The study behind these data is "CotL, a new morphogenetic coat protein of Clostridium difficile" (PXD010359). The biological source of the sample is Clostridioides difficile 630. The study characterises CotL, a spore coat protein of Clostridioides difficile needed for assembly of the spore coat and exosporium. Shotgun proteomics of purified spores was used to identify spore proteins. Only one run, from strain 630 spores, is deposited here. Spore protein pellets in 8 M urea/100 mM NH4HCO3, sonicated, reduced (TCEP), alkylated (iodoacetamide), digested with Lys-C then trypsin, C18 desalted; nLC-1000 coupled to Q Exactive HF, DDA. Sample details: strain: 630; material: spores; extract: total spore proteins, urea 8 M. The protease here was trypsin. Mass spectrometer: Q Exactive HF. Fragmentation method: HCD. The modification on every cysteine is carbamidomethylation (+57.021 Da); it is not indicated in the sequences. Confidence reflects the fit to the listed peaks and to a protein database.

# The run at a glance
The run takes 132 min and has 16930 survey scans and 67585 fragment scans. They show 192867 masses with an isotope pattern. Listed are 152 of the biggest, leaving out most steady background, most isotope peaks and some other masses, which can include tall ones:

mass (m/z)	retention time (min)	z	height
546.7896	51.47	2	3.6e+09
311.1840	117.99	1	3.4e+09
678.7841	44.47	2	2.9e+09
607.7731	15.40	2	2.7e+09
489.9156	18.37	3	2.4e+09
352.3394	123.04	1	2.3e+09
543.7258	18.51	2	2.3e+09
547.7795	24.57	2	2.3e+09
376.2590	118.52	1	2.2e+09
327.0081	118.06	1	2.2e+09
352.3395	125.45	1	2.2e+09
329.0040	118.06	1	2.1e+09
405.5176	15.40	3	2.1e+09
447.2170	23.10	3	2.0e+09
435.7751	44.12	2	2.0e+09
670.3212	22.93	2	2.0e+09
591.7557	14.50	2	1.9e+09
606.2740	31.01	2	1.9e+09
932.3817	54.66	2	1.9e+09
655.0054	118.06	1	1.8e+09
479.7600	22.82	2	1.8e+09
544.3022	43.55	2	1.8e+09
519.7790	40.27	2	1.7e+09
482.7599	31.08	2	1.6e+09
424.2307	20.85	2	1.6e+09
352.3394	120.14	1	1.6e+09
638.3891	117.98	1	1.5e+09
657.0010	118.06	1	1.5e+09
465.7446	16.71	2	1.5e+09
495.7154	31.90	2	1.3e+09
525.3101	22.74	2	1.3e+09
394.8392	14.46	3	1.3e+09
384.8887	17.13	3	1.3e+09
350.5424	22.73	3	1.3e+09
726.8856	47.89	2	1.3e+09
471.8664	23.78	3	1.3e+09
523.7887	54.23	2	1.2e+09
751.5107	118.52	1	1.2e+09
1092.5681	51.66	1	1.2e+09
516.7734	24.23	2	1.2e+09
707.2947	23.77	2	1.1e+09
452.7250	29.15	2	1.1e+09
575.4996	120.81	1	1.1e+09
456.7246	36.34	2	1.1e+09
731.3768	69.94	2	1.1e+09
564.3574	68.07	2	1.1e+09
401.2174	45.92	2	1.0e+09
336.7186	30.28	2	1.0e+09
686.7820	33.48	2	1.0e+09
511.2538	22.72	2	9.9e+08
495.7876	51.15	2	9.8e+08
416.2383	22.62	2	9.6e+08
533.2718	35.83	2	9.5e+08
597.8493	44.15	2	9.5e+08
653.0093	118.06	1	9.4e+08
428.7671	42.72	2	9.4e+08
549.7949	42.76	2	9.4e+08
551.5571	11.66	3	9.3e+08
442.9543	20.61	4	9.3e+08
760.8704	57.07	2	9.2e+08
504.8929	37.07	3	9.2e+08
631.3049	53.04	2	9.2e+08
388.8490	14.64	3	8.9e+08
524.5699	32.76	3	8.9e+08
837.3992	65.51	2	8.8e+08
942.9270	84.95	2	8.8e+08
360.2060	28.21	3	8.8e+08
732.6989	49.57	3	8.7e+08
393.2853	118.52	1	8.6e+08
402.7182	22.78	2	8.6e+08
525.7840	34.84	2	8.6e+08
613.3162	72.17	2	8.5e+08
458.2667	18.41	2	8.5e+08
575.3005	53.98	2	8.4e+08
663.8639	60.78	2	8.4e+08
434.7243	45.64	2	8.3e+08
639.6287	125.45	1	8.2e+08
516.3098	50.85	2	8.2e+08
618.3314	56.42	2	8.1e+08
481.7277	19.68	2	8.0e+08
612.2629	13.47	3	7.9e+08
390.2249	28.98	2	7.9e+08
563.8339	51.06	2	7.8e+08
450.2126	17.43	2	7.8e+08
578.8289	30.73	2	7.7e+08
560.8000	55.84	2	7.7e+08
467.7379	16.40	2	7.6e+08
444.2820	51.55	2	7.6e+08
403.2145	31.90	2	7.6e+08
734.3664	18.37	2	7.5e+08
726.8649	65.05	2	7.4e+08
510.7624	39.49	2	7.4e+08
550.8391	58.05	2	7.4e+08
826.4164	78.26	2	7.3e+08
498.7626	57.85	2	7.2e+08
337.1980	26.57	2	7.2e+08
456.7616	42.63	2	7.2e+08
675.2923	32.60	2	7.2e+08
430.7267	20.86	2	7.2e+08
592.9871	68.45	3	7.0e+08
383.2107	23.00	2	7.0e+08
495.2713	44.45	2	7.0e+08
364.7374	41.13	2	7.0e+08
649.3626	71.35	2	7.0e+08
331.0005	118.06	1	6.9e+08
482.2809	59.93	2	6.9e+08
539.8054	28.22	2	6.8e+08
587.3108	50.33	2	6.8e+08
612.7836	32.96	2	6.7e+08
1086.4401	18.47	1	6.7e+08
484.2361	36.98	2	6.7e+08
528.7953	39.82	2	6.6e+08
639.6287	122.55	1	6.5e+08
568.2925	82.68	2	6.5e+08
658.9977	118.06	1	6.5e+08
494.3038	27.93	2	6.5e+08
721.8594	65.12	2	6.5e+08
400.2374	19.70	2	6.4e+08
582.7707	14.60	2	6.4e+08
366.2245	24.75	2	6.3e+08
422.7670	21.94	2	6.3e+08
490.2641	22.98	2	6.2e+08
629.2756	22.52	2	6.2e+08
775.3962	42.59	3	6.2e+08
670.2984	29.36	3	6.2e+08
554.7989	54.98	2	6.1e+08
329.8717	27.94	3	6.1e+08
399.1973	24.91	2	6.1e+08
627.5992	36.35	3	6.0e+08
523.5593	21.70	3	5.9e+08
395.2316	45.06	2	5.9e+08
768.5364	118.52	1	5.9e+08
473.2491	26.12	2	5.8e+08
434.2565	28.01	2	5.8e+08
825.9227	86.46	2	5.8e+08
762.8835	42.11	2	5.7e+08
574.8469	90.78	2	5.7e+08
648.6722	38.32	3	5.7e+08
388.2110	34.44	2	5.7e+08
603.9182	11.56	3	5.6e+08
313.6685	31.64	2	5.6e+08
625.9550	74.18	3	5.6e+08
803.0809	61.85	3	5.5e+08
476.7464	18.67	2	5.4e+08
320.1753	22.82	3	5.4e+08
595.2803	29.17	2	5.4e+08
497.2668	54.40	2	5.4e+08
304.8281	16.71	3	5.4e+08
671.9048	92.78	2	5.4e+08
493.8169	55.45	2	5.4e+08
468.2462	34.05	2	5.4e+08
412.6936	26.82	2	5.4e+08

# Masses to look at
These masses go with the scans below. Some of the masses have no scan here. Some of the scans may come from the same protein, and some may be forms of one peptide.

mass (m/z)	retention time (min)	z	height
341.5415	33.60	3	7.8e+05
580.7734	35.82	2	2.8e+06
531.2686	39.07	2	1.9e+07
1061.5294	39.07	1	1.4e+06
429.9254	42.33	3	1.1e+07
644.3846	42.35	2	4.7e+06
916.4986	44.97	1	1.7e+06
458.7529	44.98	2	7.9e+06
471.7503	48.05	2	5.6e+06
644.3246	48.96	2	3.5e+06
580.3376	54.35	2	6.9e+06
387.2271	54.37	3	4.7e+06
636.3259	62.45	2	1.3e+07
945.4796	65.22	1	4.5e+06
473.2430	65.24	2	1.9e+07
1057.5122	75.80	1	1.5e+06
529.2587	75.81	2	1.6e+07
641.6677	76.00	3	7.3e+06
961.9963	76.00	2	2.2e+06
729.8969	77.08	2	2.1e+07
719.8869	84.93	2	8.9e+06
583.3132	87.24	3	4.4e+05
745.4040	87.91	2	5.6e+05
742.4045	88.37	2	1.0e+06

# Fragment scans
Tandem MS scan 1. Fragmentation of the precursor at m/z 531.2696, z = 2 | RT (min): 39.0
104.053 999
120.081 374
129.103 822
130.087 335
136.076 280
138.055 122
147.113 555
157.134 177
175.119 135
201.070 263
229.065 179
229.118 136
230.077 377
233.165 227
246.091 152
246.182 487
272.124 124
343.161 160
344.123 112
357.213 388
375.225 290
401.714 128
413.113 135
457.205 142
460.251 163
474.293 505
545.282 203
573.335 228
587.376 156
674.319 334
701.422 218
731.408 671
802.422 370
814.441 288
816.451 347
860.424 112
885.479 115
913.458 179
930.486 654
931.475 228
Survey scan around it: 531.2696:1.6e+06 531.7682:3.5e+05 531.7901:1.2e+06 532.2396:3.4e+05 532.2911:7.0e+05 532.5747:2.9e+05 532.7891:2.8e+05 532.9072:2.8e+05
What each peak is: 104.053 is imm M, 129.103 is y1-H2O, 130.087 is y1-NH3, 147.113 is y1, 229.065 is b2-NH3, 229.118 is int VE, 230.077 is int ND, 246.091 is b2, 246.182 is y2, 343.161 is int DNI, 344.123 is int NDN, 357.213 is y3-H2O, 375.225 is y3, 457.205 is int NDNI, 474.293 is y4, 587.376 is y5, 701.422 is y6, 816.451 is y7, 913.458 is y8-NH3, 930.486 is y8
Candidate: MNDNIVEVK [confident, 99%]
From: ABC superfamily ATP binding cassette transporter, ABC protein (tauB, A0A069AQX3)

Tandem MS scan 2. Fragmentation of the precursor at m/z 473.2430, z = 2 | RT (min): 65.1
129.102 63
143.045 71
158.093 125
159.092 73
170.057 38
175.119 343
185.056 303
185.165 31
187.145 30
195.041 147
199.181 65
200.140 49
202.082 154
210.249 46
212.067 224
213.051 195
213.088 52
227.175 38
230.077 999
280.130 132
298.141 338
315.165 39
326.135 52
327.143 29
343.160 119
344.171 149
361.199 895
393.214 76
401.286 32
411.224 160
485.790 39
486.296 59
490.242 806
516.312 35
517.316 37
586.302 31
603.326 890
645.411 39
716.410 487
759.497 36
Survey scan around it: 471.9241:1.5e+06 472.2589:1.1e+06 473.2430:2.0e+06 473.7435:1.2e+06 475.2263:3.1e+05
What each peak is: 158.093 is y1-NH3, 159.092 is imm W, 175.119 is y1, 199.181 is int LL-CO, 202.082 is a2, 212.067 is b2-H2O, 213.051 is b2-NH3, 227.175 is int LL, 230.077 is b2, 315.165 is a3, 326.135 is b3-NH3, 343.160 is b3, 344.171 is y2-NH3, 361.199 is y2, 490.242 is y3, 586.302 is y4-NH3, 603.326 is y4, 716.410 is y5
Candidate: DNLLEWR [confident, 99%]
From: ABC superfamily ATP binding cassette transporter, ABC protein (tauB, A0A069AQX3)

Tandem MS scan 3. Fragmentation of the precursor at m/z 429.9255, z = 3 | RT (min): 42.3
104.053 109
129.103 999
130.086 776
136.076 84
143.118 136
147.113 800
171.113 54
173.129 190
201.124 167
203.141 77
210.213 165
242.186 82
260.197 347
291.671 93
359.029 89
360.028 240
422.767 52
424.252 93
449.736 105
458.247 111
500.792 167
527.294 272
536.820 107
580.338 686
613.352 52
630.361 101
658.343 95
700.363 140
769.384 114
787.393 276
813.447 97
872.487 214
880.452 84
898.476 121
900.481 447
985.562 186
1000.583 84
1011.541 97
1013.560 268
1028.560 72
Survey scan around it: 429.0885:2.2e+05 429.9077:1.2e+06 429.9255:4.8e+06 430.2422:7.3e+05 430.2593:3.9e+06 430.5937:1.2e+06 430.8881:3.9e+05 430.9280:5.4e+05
What each peak is: 129.103 is y1-H2O, 130.086 is y1-NH3, 147.113 is y1, 173.129 is int SL-CO, 201.124 is int SL, 242.186 is y2-H2O, 260.197 is y2, 291.671 is b5-H2O++, 422.767 is y7++, 424.252 is p-NH3+++, 449.736 is b8-NH3++, 458.247 is b8++, 536.820 is y9++, 580.338 is y10++, 898.476 is b8-NH3, 1000.583 is a9, 1011.541 is b9-NH3, 1028.560 is b9
Candidate: KSLDRVESLLK [confident, 99%]
From: ABC superfamily ATP binding cassette transporter, ABC protein (tauB, A0A069AQX3)

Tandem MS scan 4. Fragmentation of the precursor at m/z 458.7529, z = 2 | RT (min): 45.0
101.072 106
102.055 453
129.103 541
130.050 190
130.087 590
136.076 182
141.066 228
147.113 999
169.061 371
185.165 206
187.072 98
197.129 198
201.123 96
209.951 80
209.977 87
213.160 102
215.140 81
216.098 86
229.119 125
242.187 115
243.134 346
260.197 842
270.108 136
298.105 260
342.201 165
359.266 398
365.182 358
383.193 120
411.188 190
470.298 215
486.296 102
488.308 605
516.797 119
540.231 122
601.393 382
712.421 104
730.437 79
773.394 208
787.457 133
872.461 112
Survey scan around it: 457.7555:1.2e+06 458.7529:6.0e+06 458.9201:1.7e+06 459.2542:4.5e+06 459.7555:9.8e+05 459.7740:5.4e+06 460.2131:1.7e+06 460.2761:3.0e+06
What each peak is: 102.055 is a1, 129.103 is y1-H2O, 130.087 is y1-NH3, 147.113 is y1, 169.061 is b2-H2O, 185.165 is int VL-CO, 187.072 is b2, 201.123 is int EV-CO, 213.160 is int VL, 215.140 is int EL-CO, 229.119 is int EV, 242.187 is y2-H2O, 243.134 is int EL, 260.197 is y2, 298.105 is b3-H2O, 342.201 is int LEV, 359.266 is y3, 411.188 is b4-H2O, 470.298 is y4-H2O, 488.308 is y4, 540.231 is b5-H2O, 601.393 is y5, 712.421 is y6-H2O, 730.437 is y6, 787.457 is y7
Candidate: EGELEVLK [confident, 98%]
From: ABC superfamily ATP binding cassette transporter, ABC protein (tauB, A0A069AQX3)

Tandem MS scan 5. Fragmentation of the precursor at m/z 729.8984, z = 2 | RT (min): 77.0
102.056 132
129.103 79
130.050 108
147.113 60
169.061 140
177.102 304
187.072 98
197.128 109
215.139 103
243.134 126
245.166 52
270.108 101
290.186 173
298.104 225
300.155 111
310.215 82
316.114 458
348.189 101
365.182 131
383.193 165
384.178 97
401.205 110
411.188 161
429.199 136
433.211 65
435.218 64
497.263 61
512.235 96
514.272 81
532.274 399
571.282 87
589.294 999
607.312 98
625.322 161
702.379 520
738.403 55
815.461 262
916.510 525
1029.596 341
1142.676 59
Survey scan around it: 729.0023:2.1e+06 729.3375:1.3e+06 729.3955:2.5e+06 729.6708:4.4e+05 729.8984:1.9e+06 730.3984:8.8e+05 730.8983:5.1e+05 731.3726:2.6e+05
What each peak is: 102.056 is a1, 129.103 is y1-H2O, 147.113 is y1, 169.061 is b2-H2O, 187.072 is b2, 197.128 is int LT-H2O, 215.139 is int LT, 243.134 is int EI, 298.104 is b3-H2O, 300.155 is int GEI, 316.114 is b3, 348.189 is y4, 401.205 is a4, 411.188 is b4-H2O, 429.199 is b4, 435.218 is y5, 532.274 is y6, 571.282 is y7-H2O, 589.294 is y7, 625.322 is b6-H2O, 702.379 is y8, 738.403 is b7-H2O, 815.461 is y9, 916.510 is y10, 1029.596 is y11, 1142.676 is y12
Candidate: EGEILTLLGPSGSGK selected as M+1 [confident, 99%]
From: ABC superfamily ATP binding cassette transporter, ABC protein (tauB, A0A069AQX3)

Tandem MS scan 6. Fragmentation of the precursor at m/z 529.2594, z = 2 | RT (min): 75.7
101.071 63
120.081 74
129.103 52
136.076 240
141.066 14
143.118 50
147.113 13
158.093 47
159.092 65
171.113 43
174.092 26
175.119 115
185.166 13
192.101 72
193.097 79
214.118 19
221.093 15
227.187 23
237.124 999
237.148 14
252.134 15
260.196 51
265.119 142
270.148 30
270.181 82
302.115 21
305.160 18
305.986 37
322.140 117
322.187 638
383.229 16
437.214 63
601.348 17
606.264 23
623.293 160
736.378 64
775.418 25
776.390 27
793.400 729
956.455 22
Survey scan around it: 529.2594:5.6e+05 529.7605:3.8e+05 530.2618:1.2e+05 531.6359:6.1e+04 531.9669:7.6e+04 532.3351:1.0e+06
What each peak is: 120.081 is imm F, 136.076 is imm Y, 143.118 is int GL-CO, 158.093 is y1-NH3, 159.092 is imm W, 171.113 is int GL, 175.119 is y1, 193.097 is int YG-CO, 221.093 is int YG, 237.124 is a2, 265.119 is b2, 302.115 is int WD, 305.160 is y2-NH3, 322.140 is b3, 322.187 is y2, 437.214 is y3, 606.264 is y4-NH3, 623.293 is y4, 736.378 is y5, 793.400 is y6, 956.455 is y7
Candidate: TYGLWDFR [confident, 99%]
From: ABC superfamily ATP binding cassette transporter, ABC protein (tauB, A0A069AQX3)

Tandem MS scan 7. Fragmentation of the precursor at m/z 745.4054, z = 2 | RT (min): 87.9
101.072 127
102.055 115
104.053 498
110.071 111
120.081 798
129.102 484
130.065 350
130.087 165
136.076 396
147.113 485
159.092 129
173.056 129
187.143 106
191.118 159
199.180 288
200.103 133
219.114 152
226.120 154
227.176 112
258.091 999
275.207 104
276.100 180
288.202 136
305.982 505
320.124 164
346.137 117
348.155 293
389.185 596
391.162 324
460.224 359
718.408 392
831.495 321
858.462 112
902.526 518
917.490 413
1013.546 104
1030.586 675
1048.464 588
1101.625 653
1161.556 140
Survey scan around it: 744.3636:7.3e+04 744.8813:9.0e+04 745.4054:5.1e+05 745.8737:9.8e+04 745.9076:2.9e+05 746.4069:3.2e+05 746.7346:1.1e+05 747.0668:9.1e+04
What each peak is: no assignments
Candidate: none found

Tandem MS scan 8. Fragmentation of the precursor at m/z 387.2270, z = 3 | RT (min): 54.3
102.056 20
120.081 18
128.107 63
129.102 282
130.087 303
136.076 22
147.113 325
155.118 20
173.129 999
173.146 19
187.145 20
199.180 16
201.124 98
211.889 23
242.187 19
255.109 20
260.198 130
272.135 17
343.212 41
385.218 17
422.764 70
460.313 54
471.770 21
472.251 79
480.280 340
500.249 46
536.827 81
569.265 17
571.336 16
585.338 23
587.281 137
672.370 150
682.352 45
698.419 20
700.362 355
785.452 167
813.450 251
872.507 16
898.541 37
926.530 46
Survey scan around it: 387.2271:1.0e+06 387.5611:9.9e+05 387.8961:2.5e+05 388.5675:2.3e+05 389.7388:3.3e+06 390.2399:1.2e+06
Relative to scan 3, the neutral mass is about 128.10 Da lighter. The peaks in common include scan 3's y1, y2, y7++ and y9++.
What each peak is: 102.056 is imm E, 129.102 is y1-H2O, 130.087 is y1-NH3, 147.113 is y1, 173.129 is a2, 187.145 is y3++, 201.124 is b2, 242.187 is y2-H2O, 260.198 is y2, 272.135 is int DR, 385.218 is int LDR, 422.764 is y7++, 460.313 is y4, 471.770 is y8-NH3++, 472.251 is b4, 480.280 is y8++, 500.249 is int DRVE, 536.827 is y9++, 672.370 is a6, 682.352 is b6-H2O, 700.362 is b6
Candidate: SLDRVESLLK [confident, 99%]
From: ABC superfamily ATP binding cassette transporter, ABC protein (tauB, A0A069AQX3)

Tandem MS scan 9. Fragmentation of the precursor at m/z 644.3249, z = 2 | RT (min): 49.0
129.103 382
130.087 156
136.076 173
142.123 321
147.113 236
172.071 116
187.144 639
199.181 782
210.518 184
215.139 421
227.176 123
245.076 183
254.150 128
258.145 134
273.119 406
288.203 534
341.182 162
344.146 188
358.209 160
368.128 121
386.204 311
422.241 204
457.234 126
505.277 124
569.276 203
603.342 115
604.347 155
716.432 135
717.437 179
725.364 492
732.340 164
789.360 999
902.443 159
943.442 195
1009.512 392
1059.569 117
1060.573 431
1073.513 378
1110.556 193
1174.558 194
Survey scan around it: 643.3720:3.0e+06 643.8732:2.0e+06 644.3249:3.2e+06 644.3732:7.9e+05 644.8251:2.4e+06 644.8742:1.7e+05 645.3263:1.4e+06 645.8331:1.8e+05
What each peak is: 129.103 is y1-H2O, 130.087 is y1-NH3, 136.076 is imm Y, 147.113 is y1, 172.071 is int GN, 187.144 is a2, 215.139 is b2, 254.150 is b3-H2O, 258.145 is y2-NH3, 273.119 is int TGN, 358.209 is a4, 368.128 is int GYM[Oxidation], 386.204 is b4, 422.241 is y3, 505.277 is y4-CH4SO, 569.276 is y4, 725.364 is y6-CH4SO, 732.340 is y5, 789.360 is y6, 902.443 is y7, 1009.512 is y9-CH4SO, 1073.513 is y9, 1110.556 is y10-CH4SO, 1174.558 is y10
Candidate: ITGNIGYM[Oxidation]FQK [confident, 99%]
From: ABC superfamily ATP binding cassette transporter, ABC protein (tauB, A0A069AQX3)

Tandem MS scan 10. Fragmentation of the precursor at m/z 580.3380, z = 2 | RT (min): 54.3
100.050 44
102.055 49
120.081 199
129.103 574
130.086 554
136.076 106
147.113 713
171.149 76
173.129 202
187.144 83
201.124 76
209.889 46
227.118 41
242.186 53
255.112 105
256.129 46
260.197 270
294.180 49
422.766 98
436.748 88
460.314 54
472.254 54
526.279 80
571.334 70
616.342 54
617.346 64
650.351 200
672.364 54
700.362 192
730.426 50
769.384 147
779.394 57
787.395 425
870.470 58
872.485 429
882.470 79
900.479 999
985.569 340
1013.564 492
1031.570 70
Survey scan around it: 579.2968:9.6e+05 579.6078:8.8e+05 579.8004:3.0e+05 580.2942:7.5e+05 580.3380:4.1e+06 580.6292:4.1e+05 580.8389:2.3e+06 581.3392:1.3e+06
Same neutral mass as scan 8, in a different charge state and at about the same time. Recurring here: that scan's b2, b4, b6, y1, y2, y4 and y7++.
What each peak is: 102.055 is imm E, 129.103 is y1-H2O, 130.086 is y1-NH3, 147.113 is y1, 173.129 is a2, 201.124 is b2, 242.186 is y2-H2O, 260.197 is y2, 422.766 is y7++, 460.314 is y4, 472.254 is b4, 571.334 is p-H2O++, 672.364 is a6, 700.362 is b6, 769.384 is b7-H2O, 787.395 is b7, 872.485 is a8, 882.470 is b8-H2O, 900.479 is b8, 985.569 is a9, 1013.564 is b9
Candidate: SLDRVESLLK [confident, 99%]
From: ABC superfamily ATP binding cassette transporter, ABC protein (tauB, A0A069AQX3)

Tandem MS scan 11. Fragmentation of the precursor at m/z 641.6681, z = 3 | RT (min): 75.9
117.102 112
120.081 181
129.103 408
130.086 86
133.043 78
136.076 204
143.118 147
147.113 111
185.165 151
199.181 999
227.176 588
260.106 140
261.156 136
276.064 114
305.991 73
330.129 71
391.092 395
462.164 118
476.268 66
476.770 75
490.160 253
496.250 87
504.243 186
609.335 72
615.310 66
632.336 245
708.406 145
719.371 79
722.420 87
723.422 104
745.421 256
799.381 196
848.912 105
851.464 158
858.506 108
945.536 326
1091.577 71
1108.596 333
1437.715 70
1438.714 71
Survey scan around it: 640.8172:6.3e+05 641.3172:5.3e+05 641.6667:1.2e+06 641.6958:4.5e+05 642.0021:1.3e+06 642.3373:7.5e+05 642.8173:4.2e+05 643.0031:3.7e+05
What each peak is: 129.103 is y1-H2O, 130.086 is y1-NH3, 133.043 is imm C(cam), 136.076 is imm Y, 147.113 is y1, 199.181 is a2, 227.176 is b2, 260.106 is int VC, 261.156 is y2, 276.064 is int CD, 330.129 is int DDV, 391.092 is int CDD, 490.160 is int VCDD, 504.243 is y4, 615.310 is y5-NH3, 632.336 is y5, 719.371 is y12++, 745.421 is y6, 799.381 is y13++, 848.912 is y14++, 858.506 is y7, 945.536 is y8, 1091.577 is y9-NH3, 1108.596 is y9, 1437.715 is y12, 1438.714 is y12 13C
Candidate: LLVCDDVYSIIKNENK [confident, 99%]
From: ABC superfamily ATP binding cassette transporter, ABC protein (tauB, A0A069AQX3)

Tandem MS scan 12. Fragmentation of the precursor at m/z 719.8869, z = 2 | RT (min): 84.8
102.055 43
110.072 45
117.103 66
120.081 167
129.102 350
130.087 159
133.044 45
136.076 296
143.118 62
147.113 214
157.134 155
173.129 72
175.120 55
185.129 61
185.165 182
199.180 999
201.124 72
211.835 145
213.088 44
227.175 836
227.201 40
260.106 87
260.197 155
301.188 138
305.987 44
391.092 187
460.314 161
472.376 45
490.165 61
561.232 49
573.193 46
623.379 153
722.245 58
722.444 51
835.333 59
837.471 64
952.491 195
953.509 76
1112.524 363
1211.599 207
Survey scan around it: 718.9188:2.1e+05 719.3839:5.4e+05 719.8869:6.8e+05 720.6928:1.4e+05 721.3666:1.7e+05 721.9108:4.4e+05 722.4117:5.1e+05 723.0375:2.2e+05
What each peak is: 129.102 is y1-H2O, 130.087 is y1-NH3, 133.044 is imm C(cam), 136.076 is imm Y, 147.113 is y1, 173.129 is int SI-CO, 199.180 is a2, 201.124 is int SI, 227.175 is b2, 260.106 is int VC, 260.197 is y2, 391.092 is int CDD, 460.314 is y4, 623.379 is y5, 722.444 is y6, 837.471 is y7, 952.491 is y8, 1112.524 is y9, 1211.599 is y10
Candidate: LLVCDDVYSIIK selected as M+1 [confident, 99%]
From: ABC superfamily ATP binding cassette transporter, ABC protein (tauB, A0A069AQX3)

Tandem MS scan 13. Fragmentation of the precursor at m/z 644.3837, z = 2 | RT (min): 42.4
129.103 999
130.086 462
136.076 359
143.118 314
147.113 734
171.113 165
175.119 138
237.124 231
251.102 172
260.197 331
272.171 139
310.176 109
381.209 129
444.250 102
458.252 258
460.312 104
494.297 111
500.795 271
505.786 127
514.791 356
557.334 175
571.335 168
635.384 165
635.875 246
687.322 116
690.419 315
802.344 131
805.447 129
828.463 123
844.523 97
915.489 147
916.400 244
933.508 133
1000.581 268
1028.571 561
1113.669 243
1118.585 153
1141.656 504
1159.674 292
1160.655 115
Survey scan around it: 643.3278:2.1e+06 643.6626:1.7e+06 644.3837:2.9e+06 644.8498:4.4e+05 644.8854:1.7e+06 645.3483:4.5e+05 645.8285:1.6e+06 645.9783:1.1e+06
The same neutral mass as scan 3, in a different charge state and at about the same time. The peaks in common include scan 3's b8++, b9, y1 and y2.
What each peak is: 129.103 is y1-H2O, 130.086 is y1-NH3, 147.113 is y1, 260.197 is y2, 444.250 is b4, 458.252 is b8++, 460.312 is y4, 505.786 is b9-H2O++, 514.791 is b9++, 571.335 is b10++, 635.384 is p-H2O++, 635.875 is p-NH3++, 828.463 is b7, 844.523 is y7, 915.489 is b8, 1000.581 is a9, 1028.571 is b9, 1113.669 is a10, 1141.656 is b10, 1159.674 is y10
Candidate: KSLDRVESLLK [confident, 99%]
From: ABC superfamily ATP binding cassette transporter, ABC protein (tauB, A0A069AQX3)

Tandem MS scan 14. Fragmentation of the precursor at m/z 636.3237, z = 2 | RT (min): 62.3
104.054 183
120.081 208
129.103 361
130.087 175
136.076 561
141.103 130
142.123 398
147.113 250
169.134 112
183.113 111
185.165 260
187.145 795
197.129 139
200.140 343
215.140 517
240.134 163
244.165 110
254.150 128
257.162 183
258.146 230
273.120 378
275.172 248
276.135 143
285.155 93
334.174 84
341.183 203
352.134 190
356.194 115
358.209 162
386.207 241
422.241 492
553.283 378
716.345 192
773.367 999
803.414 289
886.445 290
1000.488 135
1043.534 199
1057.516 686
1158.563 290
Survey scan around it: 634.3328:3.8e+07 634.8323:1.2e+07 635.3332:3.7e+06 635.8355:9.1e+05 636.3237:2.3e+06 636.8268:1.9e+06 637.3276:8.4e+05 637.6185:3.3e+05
Compared with scan 9, the neutral mass is about 16.00 Da lighter. Shared peaks include that scan's b2, b4, y1 and y3. Shifted by that mass: scan 9's y4 to 553.283, y5 to 716.345, y6 to 773.367, y7 to 886.445, y9 to 1057.516.
What each peak is: 104.054 is imm M, 120.081 is imm F, 129.103 is y1-H2O, 130.087 is y1-NH3, 136.076 is imm Y, 147.113 is y1, 187.145 is a2, 197.129 is b2-H2O, 215.140 is b2, 244.165 is a3, 254.150 is b3-H2O, 257.162 is y2-H2O, 258.146 is y2-NH3, 273.120 is int TGN, 275.172 is y2, 276.135 is int FQ, 285.155 is int GNI, 334.174 is int IGY, 352.134 is int GYM, 358.209 is a4, 386.207 is b4, 422.241 is y3, 553.283 is y4, 716.345 is y5, 773.367 is y6, 886.445 is y7, 1000.488 is y8, 1057.516 is y9, 1158.563 is y10
Candidate: ITGNIGYMFQK [confident, 99%]
From: ABC superfamily ATP binding cassette transporter, ABC protein (tauB, A0A069AQX3)

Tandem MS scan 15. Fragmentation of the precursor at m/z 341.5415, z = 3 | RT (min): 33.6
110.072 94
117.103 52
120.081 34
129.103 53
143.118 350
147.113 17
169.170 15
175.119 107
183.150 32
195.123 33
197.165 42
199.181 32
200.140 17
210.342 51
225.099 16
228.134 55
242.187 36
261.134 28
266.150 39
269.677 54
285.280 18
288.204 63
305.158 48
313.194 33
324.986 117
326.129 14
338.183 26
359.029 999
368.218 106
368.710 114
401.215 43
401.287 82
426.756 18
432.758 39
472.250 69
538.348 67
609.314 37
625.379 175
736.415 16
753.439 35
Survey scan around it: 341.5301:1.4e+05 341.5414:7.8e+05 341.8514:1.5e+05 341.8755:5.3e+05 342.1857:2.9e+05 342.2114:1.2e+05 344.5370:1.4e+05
What each peak is: 110.072 is imm H, 175.119 is y1, 288.204 is y2, 368.218 is b6++, 401.287 is y3
Candidate: KEHINILR [doubtful, 25%]
From: Beta-lactamase (CD630_04580, Q188Q3), if the peptide is right

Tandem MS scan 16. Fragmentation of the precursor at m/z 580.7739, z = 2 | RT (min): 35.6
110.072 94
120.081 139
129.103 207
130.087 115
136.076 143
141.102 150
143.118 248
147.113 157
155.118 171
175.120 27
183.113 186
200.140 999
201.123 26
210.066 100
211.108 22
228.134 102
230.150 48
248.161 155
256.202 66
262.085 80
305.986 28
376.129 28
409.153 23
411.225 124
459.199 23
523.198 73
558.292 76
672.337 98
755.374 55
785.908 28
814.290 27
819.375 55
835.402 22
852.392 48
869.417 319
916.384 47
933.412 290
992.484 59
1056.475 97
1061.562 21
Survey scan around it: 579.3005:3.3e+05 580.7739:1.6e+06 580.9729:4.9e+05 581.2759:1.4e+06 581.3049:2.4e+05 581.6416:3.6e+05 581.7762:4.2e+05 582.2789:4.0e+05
What each peak is: 120.081 is imm F, 129.103 is y1-H2O, 130.087 is y1-NH3, 136.076 is imm Y, 147.113 is y1, 200.140 is a2, 211.108 is b2-NH3, 228.134 is b2, 230.150 is y2-H2O, 248.161 is y2, 262.085 is int NM[Oxidation], 376.129 is int NM[Oxidation]N, 409.153 is int M[Oxidation]NF, 411.225 is y3, 523.198 is int NM[Oxidation]NF, 558.292 is y4, 672.337 is y5, 755.374 is y6-CH4SO, 819.375 is y6, 869.417 is y7-CH4SO, 916.384 is y7-NH3, 933.412 is y7
Candidate: NINM[Oxidation]NFYTK [confident, 99%]
From: ABC superfamily ATP binding cassette transporter, ABC protein (tauB, A0A069AQX3)

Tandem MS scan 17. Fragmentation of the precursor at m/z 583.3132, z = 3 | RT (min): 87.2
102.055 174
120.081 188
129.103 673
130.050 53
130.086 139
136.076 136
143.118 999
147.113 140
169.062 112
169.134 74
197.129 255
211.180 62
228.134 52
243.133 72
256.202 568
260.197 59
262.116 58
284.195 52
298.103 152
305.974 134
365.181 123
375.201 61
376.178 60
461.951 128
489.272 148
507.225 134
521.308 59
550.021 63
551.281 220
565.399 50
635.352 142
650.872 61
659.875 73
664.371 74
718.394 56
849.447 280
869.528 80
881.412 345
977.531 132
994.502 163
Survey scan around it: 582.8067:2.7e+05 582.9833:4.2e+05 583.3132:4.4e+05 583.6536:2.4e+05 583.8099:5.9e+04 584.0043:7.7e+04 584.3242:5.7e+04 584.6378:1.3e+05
What each peak is: 102.055 is a1, 120.081 is imm F, 129.103 is y1-H2O, 130.086 is y1-NH3, 147.113 is y1, 169.062 is b2-H2O, 260.197 is y2, 298.103 is b3-H2O, 375.201 is int FNL, 489.272 is y8++, 521.308 is y4, 635.352 is y5, 650.872 is y11-H2O++, 659.875 is y11++, 849.447 is y7
Candidate: EGELEVLKDVNFNLK selected as M+1 [confident, 99%]
From: ABC superfamily ATP binding cassette transporter, ABC protein (tauB, A0A069AQX3)

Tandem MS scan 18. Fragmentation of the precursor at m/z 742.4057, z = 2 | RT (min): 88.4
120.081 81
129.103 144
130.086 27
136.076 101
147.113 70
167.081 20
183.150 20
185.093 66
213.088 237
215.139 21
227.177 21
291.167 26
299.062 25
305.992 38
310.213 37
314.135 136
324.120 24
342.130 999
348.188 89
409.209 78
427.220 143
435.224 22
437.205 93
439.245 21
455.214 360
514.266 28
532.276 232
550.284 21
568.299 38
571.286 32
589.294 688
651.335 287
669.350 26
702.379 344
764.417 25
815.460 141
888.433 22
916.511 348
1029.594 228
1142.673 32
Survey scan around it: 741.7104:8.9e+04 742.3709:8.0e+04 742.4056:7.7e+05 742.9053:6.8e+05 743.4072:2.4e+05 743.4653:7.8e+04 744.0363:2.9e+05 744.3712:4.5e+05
What each peak is: 129.103 is y1-H2O, 130.086 is y1-NH3, 147.113 is y1, 185.093 is a2, 213.088 is b2, 215.139 is int LT, 227.177 is int IL, 291.167 is y3, 314.135 is a3, 324.120 is b3-H2O, 342.130 is b3, 348.188 is y4, 427.220 is a4, 435.224 is y5, 437.205 is b4-H2O, 455.214 is b4, 514.266 is y6-H2O, 532.276 is y6, 550.284 is b5-H2O, 568.299 is b5, 571.286 is y7-H2O, 589.294 is y7, 651.335 is b6-H2O, 669.350 is b6, 702.379 is y8, 764.417 is b7-H2O, 815.460 is y9, 916.511 is y10, 1029.594 is y11, 1142.673 is y12
Candidate: [Delta:H(2)C(2)]-EGEILTLLGPSGSGK [fairly confident, 90%]
From: ABC superfamily ATP binding cassette transporter, ABC protein (tauB, A0A069AQX3)

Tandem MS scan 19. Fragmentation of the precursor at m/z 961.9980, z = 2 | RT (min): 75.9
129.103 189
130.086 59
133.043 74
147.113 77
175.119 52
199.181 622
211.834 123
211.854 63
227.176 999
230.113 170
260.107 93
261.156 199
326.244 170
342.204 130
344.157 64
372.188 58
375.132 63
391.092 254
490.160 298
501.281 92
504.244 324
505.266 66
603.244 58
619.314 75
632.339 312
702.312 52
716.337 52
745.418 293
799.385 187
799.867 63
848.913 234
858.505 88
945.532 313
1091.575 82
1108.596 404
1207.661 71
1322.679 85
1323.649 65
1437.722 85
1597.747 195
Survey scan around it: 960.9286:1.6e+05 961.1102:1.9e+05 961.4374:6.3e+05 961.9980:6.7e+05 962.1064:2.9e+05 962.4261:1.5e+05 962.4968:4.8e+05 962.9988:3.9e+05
The same neutral mass as scan 11, in a different charge state and at about the same time. The peaks in common include that scan's y5, y6, y7, y8, y9, y12, y13++ and y14++.
What each peak is: 129.103 is y1-H2O, 130.086 is y1-NH3, 133.043 is imm C(cam), 147.113 is y1, 199.181 is a2, 227.176 is b2, 260.107 is int VC, 261.156 is y2, 326.244 is b3, 372.188 is y3-H2O, 375.132 is int VCD, 391.092 is int CDD, 490.160 is int VCDD, 504.244 is y4, 632.339 is y5, 716.337 is b6, 745.418 is y6, 799.385 is y13++, 848.913 is y14++, 858.505 is y7, 945.532 is y8, 1091.575 is y9-NH3, 1108.596 is y9, 1207.661 is y10, 1322.679 is y11, 1437.722 is y12, 1597.747 is y13
Candidate: LLVCDDVYSIIKNENK [confident, 99%]
From: ABC superfamily ATP binding cassette transporter, ABC protein (tauB, A0A069AQX3)

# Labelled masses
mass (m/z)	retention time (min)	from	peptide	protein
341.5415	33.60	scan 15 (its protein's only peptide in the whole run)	KEHINILR (only a guess)	Beta-lactamase (Q188Q3), if the peptide is right (rests on one peptide)
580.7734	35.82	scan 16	NINM[Oxidation]NFYTK	tauB
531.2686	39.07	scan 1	MNDNIVEVK	tauB
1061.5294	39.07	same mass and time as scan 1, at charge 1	MNDNIVEVK	tauB
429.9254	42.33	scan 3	KSLDRVESLLK	tauB
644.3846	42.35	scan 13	KSLDRVESLLK	tauB
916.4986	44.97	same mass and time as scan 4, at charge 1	EGELEVLK	tauB
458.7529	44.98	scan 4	EGELEVLK	tauB
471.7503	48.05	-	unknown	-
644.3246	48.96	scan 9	ITGNIGYM[Oxidation]FQK	tauB
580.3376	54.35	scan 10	SLDRVESLLK	tauB
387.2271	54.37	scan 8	SLDRVESLLK	tauB
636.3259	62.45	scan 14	ITGNIGYMFQK	tauB
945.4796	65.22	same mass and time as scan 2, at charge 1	DNLLEWR	tauB
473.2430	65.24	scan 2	DNLLEWR	tauB
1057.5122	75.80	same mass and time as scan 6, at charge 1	TYGLWDFR	tauB
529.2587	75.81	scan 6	TYGLWDFR	tauB
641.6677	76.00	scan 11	LLVCDDVYSIIKNENK	tauB
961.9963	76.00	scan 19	LLVCDDVYSIIKNENK	tauB
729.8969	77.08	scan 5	EGEILTLLGPSGSGK selected as M+1	tauB
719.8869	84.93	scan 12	LLVCDDVYSIIK selected as M+1	tauB
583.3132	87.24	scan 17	EGELEVLKDVNFNLK selected as M+1	tauB
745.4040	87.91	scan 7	unknown	-
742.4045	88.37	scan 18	[Delta:H(2)C(2)]-EGEILTLLGPSGSGK	tauB

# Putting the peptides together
- Scans 1, 2, 3, 4, 5, 6, 8, 9, 10, 11, 12, 13, 14, 16, 17, 18 and 19: 12 peptides of ABC superfamily ATP binding cassette transporter, ABC protein (tauB, A0A069AQX3). These scans cover residues 1-48, 68-85, 104-122 and 165-180 of its 201 residues.